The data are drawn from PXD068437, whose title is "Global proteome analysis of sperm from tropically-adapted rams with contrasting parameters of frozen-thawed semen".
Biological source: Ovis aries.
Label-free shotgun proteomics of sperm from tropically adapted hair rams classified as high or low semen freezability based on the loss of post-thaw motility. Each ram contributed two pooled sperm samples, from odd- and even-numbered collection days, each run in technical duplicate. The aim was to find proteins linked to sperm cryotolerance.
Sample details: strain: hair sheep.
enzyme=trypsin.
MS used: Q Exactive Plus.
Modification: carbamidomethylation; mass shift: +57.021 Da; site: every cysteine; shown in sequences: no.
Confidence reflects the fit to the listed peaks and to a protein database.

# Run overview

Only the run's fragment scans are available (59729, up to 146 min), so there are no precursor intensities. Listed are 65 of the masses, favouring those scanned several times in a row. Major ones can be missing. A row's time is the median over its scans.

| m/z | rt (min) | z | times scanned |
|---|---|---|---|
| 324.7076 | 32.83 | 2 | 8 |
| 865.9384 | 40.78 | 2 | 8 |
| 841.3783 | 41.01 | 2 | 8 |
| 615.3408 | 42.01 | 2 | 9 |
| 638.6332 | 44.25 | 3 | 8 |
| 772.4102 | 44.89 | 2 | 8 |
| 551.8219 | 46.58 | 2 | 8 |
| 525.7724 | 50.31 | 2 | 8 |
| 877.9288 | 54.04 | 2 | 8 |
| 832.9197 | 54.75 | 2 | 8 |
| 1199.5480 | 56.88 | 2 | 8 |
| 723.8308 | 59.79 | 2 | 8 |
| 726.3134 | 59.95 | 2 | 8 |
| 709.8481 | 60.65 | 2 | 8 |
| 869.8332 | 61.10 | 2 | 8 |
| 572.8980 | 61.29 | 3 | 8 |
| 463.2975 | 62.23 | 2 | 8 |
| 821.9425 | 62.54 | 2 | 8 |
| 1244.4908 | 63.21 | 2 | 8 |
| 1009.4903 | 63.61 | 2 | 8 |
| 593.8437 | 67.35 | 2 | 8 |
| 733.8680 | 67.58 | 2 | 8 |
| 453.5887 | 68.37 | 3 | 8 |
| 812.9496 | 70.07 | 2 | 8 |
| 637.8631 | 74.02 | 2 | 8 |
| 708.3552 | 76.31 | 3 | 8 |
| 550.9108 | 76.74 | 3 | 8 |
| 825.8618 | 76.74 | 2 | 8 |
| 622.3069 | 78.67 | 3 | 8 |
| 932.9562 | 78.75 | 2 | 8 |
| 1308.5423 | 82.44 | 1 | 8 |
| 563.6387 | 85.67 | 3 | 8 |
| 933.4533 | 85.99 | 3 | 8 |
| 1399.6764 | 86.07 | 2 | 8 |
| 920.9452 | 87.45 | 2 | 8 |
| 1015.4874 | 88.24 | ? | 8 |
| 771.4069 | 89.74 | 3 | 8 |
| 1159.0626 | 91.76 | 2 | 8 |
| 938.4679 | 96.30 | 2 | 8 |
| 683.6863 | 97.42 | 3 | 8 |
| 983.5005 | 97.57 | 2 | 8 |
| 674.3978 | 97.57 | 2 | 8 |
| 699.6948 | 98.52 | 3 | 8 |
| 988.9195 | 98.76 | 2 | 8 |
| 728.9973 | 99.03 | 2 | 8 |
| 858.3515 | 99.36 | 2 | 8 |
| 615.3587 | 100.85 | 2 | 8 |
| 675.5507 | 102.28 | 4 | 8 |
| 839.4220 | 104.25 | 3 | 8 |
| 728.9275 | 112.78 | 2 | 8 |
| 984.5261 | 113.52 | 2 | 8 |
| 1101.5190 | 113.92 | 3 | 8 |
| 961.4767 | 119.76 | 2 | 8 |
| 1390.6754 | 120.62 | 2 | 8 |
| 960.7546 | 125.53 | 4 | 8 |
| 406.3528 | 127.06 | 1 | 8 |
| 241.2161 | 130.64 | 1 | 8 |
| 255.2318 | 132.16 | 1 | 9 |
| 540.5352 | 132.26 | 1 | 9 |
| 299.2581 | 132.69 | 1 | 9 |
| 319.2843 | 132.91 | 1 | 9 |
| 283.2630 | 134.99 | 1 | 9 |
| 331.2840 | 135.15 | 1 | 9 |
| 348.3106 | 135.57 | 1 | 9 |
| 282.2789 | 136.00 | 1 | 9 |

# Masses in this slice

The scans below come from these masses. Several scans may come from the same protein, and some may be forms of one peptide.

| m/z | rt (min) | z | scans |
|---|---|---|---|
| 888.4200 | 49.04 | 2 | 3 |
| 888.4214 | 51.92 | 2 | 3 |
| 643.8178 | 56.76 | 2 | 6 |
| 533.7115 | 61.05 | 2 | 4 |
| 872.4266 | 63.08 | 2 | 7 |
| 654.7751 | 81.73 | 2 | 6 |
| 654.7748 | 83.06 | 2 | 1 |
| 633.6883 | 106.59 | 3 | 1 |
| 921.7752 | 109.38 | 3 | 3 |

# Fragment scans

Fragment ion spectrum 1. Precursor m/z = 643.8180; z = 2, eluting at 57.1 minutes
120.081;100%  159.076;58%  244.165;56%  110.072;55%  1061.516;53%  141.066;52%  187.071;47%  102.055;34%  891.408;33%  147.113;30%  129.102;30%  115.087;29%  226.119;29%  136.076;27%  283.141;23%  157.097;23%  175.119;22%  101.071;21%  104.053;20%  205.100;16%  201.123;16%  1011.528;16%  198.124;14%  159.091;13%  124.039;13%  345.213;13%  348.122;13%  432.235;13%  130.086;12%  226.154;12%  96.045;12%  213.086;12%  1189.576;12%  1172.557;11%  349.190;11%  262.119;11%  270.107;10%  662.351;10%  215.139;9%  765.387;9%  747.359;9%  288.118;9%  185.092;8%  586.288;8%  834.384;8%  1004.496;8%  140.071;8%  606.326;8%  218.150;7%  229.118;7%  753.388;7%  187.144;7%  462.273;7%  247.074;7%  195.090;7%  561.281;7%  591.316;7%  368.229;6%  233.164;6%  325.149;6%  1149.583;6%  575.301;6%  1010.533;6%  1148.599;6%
Ions assigned: 101.071 (imm(Q)), 102.055 (imm(E)), 159.091 (imm(W)), 175.119 (y1), 198.124 (a2), 226.119 (b2), 283.141 (b3), 432.235 (y3), 561.281 (y4), 586.288 (y10-18^2+), 747.359 (y5), 834.384 (y6), 891.408 (y7), 1004.496 (y8), 1061.516 (y9), 1172.557 (y10-17), 1189.576 (y10)
Likeliest peptide: PQGLGSWEAWR - 99%
Protein: Sperm acrosome associated 3 (SPACA3, A0AC11C1N0)

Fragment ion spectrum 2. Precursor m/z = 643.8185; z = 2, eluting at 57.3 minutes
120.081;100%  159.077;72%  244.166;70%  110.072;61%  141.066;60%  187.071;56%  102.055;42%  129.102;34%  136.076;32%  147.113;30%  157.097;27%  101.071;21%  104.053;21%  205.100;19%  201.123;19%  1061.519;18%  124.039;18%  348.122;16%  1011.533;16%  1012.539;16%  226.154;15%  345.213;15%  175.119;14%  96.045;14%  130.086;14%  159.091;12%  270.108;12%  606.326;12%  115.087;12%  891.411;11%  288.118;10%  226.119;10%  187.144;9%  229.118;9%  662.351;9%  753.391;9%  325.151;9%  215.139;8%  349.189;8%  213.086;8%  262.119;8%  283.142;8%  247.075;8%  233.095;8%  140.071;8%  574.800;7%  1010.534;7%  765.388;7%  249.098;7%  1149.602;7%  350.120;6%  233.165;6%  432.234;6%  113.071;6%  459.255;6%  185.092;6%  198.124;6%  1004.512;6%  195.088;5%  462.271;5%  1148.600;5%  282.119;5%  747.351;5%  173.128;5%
Same precursor as scan 1 and at about the same time. Shared peaks include scan 1's b2, b3, y1, y3, y5, y7, y8 and y9.
Ions assigned: 101.071 (imm(Q)), 102.055 (imm(E)), 159.091 (imm(W)), 175.119 (y1), 198.124 (a2), 226.119 (b2), 283.142 (b3), 432.234 (y3), 747.351 (y5), 891.411 (y7), 1004.512 (y8), 1061.519 (y9)
Likeliest peptide: PQGLGSWEAWR - 75%; else anything else - 25%
Protein: Sperm acrosome associated 3 (SPACA3, A0AC11C1N0), if the peptide is right

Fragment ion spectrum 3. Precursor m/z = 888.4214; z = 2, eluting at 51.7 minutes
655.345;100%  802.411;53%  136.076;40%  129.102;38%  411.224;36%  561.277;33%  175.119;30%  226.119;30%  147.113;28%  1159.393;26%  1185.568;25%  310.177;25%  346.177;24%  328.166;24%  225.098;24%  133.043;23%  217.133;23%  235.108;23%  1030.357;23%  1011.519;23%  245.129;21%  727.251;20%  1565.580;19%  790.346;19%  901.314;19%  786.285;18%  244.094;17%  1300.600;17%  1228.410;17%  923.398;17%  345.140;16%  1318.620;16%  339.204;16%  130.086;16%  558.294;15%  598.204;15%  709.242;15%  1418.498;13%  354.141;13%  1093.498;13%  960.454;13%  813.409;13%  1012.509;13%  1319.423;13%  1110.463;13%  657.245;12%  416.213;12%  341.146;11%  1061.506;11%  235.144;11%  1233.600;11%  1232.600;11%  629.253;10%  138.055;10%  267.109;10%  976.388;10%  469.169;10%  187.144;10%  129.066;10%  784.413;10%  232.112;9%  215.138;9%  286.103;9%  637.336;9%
Ions assigned: 175.119 (y1), 187.144 (a2), 215.138 (b2), 561.277 (y4), 923.398 (y7), 1093.498 (y9), 1300.600 (y11-18), 1318.620 (y11)
Likeliest peptide: ITQDPQGLGSW(diox)EAWR - 35%; else anything else - 65%
Protein: Sperm acrosome associated 3 (SPACA3, A0AC11C1N0), if the peptide is right

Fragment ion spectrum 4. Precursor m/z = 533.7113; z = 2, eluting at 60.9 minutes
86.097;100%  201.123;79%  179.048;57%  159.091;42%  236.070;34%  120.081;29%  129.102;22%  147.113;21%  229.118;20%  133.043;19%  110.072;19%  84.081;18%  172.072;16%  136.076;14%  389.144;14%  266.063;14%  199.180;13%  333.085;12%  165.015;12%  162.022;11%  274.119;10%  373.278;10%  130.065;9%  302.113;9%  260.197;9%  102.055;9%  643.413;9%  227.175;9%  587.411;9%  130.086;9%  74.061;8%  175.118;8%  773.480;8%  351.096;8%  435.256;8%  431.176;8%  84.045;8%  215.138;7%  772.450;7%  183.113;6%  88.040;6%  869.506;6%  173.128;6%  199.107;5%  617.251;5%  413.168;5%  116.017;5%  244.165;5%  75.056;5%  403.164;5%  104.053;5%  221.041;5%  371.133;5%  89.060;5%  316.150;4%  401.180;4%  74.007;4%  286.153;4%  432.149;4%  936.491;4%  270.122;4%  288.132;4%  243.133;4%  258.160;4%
Ions assigned: 86.097 (imm(L/I)), 88.040 (a1), 133.043 (imm(C(cam))), 159.091 (imm(W)), 179.048 (y1), 201.123 (a2), 229.118 (b2), 236.070 (y2), 258.160 (internal WV-28), 274.119 (internal DW-28), 286.153 (internal WV), 302.113 (internal DW), 316.150 (b3), 333.085 (y3-18), 351.096 (y3), 371.133 (internal SDW-18), 389.144 (internal SDW), 401.180 (internal DWV), 413.168 (b4-18), 431.176 (b4), 617.251 (b5)
Likeliest peptide: DLSDWVDGC - 99%
Protein: Sperm acrosome associated 3 (SPACA3, A0AC11C1N0)

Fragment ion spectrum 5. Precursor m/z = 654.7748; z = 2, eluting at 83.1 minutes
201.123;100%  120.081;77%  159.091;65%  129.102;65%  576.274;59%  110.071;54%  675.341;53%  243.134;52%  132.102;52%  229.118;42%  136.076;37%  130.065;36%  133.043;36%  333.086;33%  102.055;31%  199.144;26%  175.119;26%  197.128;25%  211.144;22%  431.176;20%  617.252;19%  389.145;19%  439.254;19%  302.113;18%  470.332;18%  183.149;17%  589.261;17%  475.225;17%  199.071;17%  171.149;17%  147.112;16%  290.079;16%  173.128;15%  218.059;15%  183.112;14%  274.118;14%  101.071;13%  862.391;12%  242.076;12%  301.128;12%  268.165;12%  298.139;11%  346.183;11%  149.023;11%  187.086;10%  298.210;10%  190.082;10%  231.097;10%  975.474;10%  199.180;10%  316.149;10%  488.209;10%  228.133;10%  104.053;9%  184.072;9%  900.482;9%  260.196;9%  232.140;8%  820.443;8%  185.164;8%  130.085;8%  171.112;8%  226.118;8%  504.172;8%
Compared with scan 4, this peptide measures about 242.13 Da heavier. Recurring here: that scan's b2, b3, b4 and b5.
Ions assigned: 102.055 (imm(E)), 132.102 (y1), 133.043 (imm(C(cam))), 159.091 (imm(W)), 201.123 (a2), 229.118 (b2), 243.134 (y2-18), 298.139 (b3-18), 316.149 (b3), 333.086 (internal DGC), 389.145 (internal SDW), 431.176 (b4), 488.209 (internal SDWV), 589.261 (a5), 617.252 (b5)
Likeliest peptide: DLSDWVDGCEL - 99%
Protein: Sperm acrosome associated 3 (SPACA3, A0AC11C1N0)

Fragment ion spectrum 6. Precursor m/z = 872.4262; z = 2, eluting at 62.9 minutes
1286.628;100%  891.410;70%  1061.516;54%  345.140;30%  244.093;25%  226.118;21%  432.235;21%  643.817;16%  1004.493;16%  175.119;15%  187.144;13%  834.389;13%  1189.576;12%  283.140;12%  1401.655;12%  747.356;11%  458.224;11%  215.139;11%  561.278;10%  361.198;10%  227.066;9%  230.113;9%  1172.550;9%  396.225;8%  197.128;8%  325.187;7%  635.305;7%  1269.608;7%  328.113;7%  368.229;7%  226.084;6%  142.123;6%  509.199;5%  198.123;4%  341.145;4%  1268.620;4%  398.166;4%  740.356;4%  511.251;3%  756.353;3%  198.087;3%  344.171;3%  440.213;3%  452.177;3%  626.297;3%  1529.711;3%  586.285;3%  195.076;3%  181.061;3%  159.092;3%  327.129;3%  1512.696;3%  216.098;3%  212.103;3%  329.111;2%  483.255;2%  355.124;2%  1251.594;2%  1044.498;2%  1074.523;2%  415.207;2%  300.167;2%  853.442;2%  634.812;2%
Compared with scan 1, the neutral mass is about 457.22 Da heavier. The peaks in common include scan 1's y3, y4, y5, y6, y7, y8, y9 and y10. Moved by the same mass: that scan's b3 to 740.356 (b7 here).
Ions assigned: 159.092 (imm(W)), 175.119 (y1), 187.144 (a2), 197.128 (b2-18), 198.123 (internal PQ-28), 212.103 (internal TQ-18), 215.139 (b2), 216.098 (internal QD-28), 226.118 (internal PQ), 230.113 (internal TQ), 244.093 (internal QD), 283.140 (internal PQG), 325.187 (b3-18), 327.129 (internal TQD-18), 341.145 (internal QDP), 344.171 (y2-17), 345.140 (internal TQD), 361.198 (y2), 396.225 (internal PQGL), 398.166 (internal DPQG), 415.207 (y3-17), 432.235 (y3), 440.213 (b4-18), 458.224 (b4), 561.278 (y4), 586.285 (y10-18^2+), 634.812 (y11-18^2+), 635.305 (y11-17^2+), 643.817 (y11^2+), 740.356 (b7), 747.356 (y5), 756.353 (y13-18^2+), 834.389 (y6), 853.442 (b8), 891.410 (y7), 1004.493 (y8), 1044.498 (y9-17), 1061.516 (y9), 1172.550 (y10-17), 1189.576 (y10), 1268.620 (y11-18), 1269.608 (y11-17), 1286.628 (y11), 1401.655 (y12), 1512.696 (y13-17), 1529.711 (y13)
Likeliest peptide: ITQDPQGLGSWEAWR - 99%
Protein: Sperm acrosome associated 3 (SPACA3, A0AC11C1N0)

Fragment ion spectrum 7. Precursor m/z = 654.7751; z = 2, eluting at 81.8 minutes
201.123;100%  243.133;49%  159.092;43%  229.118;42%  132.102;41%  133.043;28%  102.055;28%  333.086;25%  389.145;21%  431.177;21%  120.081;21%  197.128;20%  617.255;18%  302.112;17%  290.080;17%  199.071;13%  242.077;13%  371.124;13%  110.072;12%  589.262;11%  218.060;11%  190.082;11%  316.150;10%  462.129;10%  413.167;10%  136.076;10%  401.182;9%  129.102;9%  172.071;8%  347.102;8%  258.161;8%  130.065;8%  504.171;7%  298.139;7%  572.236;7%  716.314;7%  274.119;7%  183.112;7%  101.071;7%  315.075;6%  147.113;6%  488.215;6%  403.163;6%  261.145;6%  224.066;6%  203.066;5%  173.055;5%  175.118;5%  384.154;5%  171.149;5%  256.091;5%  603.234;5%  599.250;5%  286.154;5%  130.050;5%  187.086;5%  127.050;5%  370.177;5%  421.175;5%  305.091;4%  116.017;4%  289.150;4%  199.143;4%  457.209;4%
The same precursor as scan 5. Shared peaks include that scan's b2, b3, b4, b5 and y1.
Ions assigned: 102.055 (imm(E)), 132.102 (y1), 133.043 (imm(C(cam))), 159.092 (imm(W)), 173.055 (internal DG), 201.123 (a2), 203.066 (internal SD), 218.060 (internal GC), 229.118 (b2), 243.133 (y2-18), 258.161 (internal WV-28), 261.145 (y2), 274.119 (internal DW-28), 286.154 (internal WV), 290.080 (internal CE), 298.139 (b3-18), 302.112 (internal DW), 316.150 (b3), 333.086 (internal DGC), 347.102 (internal GCE), 389.145 (internal SDW), 401.182 (internal DWV), 403.163 (y3-18), 413.167 (b4-18), 421.175 (y3), 431.177 (b4), 462.129 (internal DGCE), 488.215 (internal SDWV), 589.262 (a5), 599.250 (b5-18), 617.255 (b5)
Likeliest peptide: DLSDWVDGCEL - 99%
Protein: Sperm acrosome associated 3 (SPACA3, A0AC11C1N0)

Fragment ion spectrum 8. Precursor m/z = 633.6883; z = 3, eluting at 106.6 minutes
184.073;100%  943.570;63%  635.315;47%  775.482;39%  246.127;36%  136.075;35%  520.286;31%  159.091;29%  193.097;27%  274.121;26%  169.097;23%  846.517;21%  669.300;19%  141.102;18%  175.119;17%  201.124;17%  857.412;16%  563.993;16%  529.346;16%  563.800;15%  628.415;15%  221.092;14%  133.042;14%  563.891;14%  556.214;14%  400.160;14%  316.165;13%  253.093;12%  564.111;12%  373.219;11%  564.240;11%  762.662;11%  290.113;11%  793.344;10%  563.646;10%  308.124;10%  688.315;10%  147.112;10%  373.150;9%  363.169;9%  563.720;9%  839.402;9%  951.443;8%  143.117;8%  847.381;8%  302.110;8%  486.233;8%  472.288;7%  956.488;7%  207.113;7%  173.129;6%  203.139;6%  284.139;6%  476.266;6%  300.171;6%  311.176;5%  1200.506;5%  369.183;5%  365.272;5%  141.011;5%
Ions assigned: 175.119 (y1), 253.093 (b2), 316.165 (internal PAF), 400.160 (b3), 472.288 (y8^2+), 529.346 (y4), 556.214 (b5-18), 628.415 (y5), 669.300 (b6-18), 775.482 (y6), 839.402 (b8-18), 846.517 (y7), 857.412 (b8), 943.570 (y8), 956.488 (b9)
Likeliest peptide: DHFSSLLGVPAFVLQIR - 99%
Protein: Ubiquitin-like domain-containing protein (JEQ12_015675, A0A836AHT5)

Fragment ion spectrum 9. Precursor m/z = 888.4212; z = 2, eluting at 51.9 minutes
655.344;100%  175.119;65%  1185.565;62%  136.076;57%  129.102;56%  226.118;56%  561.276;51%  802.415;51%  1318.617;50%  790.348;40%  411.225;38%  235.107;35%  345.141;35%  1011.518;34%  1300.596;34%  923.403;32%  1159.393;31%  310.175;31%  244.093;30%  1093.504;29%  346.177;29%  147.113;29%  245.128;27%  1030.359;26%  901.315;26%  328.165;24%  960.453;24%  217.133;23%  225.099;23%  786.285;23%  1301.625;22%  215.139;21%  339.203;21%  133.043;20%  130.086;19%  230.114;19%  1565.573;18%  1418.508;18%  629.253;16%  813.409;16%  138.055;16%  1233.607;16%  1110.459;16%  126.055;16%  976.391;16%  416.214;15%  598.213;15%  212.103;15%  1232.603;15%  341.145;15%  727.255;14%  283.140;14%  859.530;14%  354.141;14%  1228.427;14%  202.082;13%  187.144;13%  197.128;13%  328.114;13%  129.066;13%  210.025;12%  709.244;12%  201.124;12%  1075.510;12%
Ions assigned: 175.119 (y1), 187.144 (a2), 197.128 (b2-18), 215.139 (b2), 561.276 (y4), 923.403 (y7), 1093.504 (y9), 1300.596 (y11-18), 1318.617 (y11)
Likeliest peptide: ITQDPQGLGSW(diox)EAWR - 35%; else anything else - 65%
Protein: Sperm acrosome associated 3 (SPACA3, A0AC11C1N0), if the peptide is right

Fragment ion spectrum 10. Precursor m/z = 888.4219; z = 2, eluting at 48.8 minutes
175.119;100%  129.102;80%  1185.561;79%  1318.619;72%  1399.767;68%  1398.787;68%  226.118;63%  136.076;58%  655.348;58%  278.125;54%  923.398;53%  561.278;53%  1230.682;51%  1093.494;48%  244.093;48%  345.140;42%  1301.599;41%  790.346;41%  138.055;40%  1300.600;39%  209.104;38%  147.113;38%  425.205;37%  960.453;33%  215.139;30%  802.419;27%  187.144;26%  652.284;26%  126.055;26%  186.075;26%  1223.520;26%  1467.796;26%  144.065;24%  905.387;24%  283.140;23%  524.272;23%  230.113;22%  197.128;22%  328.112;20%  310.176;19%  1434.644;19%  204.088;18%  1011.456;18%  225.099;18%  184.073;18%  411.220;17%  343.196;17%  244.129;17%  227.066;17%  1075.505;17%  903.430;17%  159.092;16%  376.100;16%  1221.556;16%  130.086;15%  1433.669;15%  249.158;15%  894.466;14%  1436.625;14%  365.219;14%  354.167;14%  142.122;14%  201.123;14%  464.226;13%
Relative to scan 6, the neutral mass is about 31.99 Da heavier. Shared peaks include scan 6's b2 and y1. Moved by the same mass: that scan's y3 to 464.226, y7 to 923.398, y9 to 1093.494, y10 to 1221.556, y11 to 1318.619.
Ions assigned: 159.092 (imm(W)), 175.119 (y1), 187.144 (a2), 197.128 (b2-18), 215.139 (b2), 283.140 (internal PQG), 343.196 (b3), 345.140 (internal TQD), 464.226 (y3), 905.387 (y7-18), 923.398 (y7), 1075.505 (y9-18), 1093.494 (y9), 1221.556 (y10), 1300.600 (y11-18), 1301.599 (y11-17), 1318.619 (y11)
Likeliest peptide: ITQDPQGLGSWEAW(diox)R - 55%; else ITQDPQGLGSW(diox)EAWR - 30%; else anything else - 15%
Positional isomers that this scan does not fully resolve.
Protein: Sperm acrosome associated 3 (SPACA3, A0AC11C1N0)

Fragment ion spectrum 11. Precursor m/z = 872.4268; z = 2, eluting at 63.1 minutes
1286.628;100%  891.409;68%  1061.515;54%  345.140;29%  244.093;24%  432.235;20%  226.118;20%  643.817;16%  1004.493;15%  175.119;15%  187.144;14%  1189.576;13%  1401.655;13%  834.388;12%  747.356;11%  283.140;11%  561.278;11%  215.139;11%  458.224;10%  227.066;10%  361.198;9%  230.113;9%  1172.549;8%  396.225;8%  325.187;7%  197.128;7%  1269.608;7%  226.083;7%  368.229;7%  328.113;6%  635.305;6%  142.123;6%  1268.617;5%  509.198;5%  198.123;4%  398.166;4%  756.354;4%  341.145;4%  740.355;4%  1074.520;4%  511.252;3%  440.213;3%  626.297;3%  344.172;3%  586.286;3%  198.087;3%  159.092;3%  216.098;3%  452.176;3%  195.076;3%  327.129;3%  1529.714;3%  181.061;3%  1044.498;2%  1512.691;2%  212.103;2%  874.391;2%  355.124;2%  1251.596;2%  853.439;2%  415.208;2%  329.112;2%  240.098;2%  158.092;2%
The same precursor as scan 6 and at about the same time. Shared peaks include scan 6's y7, y8, y9, y10, y11, y11^2+, y12 and y13.
Ions assigned: 158.092 (y1-17), 159.092 (imm(W)), 175.119 (y1), 187.144 (a2), 197.128 (b2-18), 198.123 (internal PQ-28), 212.103 (internal TQ-18), 215.139 (b2), 216.098 (internal QD-28), 226.118 (internal PQ), 230.113 (internal TQ), 244.093 (internal QD), 283.140 (internal PQG), 325.187 (b3-18), 327.129 (internal TQD-18), 341.145 (internal QDP), 344.172 (y2-17), 345.140 (internal TQD), 361.198 (y2), 396.225 (internal PQGL), 398.166 (internal DPQG), 415.208 (y3-17), 432.235 (y3), 440.213 (b4-18), 458.224 (b4), 561.278 (y4), 586.286 (y10-18^2+), 635.305 (y11-17^2+), 643.817 (y11^2+), 740.355 (b7), 747.356 (y5), 756.354 (y13-18^2+), 834.388 (y6), 853.439 (b8), 874.391 (y7-17), 891.409 (y7), 1004.493 (y8), 1044.498 (y9-17), 1061.515 (y9), 1172.549 (y10-17), 1189.576 (y10), 1268.617 (y11-18), 1269.608 (y11-17), 1286.628 (y11), 1401.655 (y12), 1512.691 (y13-17), 1529.714 (y13)
Likeliest peptide: ITQDPQGLGSWEAWR - 99%
Protein: Sperm acrosome associated 3 (SPACA3, A0AC11C1N0)

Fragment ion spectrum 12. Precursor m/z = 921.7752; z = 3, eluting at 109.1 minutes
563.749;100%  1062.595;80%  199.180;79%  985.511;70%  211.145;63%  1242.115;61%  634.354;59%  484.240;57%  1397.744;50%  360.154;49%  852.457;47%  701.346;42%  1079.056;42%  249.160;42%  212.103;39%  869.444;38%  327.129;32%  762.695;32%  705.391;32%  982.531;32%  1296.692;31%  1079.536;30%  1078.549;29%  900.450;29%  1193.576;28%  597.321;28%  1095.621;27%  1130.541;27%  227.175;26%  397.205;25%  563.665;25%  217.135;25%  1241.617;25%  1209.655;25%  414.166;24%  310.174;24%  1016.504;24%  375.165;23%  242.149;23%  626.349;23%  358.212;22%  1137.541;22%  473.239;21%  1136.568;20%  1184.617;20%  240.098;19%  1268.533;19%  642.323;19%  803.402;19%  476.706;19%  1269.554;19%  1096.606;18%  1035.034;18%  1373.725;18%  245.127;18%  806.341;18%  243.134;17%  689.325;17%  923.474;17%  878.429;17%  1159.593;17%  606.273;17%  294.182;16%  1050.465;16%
Ions assigned: none made
Likeliest peptide: no reliable match

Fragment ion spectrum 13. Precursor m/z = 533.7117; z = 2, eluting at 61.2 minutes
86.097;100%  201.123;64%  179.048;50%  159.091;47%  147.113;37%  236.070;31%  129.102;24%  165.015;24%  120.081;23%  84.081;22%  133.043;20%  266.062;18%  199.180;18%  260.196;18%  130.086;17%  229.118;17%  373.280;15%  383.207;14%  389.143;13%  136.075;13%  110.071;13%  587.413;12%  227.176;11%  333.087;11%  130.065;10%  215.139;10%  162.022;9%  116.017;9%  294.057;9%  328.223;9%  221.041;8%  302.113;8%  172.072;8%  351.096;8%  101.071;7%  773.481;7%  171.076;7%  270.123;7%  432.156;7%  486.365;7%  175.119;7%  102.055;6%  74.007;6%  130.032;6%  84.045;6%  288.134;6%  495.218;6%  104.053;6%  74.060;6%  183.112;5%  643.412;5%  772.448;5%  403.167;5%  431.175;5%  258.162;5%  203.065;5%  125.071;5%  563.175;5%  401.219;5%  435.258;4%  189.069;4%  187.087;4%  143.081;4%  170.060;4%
The same precursor as scan 4 and at about the same time. The peaks in common include scan 4's b2, b4, y1, y2 and y3.
Ions assigned: 86.097 (imm(L/I)), 133.043 (imm(C(cam))), 159.091 (imm(W)), 179.048 (y1), 201.123 (a2), 229.118 (b2), 236.070 (y2), 333.087 (y3-18), 351.096 (y3), 389.143 (internal SDW), 431.175 (b4), 432.156 (y4-18)
Likeliest peptide: DLSDWVDGC - 99%
Protein: Sperm acrosome associated 3 (SPACA3, A0AC11C1N0)

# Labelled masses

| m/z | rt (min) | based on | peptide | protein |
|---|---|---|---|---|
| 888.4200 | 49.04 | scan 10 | ITQDPQGLGSWEAW(diox)R (site uncertain) | SPACA3 |
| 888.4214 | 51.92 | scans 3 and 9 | ITQDPQGLGSW(diox)EAWR (only a guess) | SPACA3, if the peptide is right |
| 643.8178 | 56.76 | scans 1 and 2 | PQGLGSWEAWR | SPACA3 |
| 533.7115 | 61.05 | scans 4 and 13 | DLSDWVDGC | SPACA3 |
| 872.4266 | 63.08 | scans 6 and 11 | ITQDPQGLGSWEAWR | SPACA3 |
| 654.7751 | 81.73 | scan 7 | DLSDWVDGCEL | SPACA3 |
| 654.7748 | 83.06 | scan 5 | DLSDWVDGCEL | SPACA3 |
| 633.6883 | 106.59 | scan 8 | DHFSSLLGVPAFVLQIR | Ubiquitin-like domain-containing protein (A0A836AHT5) |
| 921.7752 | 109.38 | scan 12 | unassigned | - |

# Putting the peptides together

- Scans 1, 4, 5, 6, 7, 10, 11 and 13: 4 peptides of Sperm acrosome associated 3 (SPACA3, A0AC11C1N0). These scans cover residues 132-146 and 153-163 of its 163 residues. Scans 2, 3 and 9 may belong here too.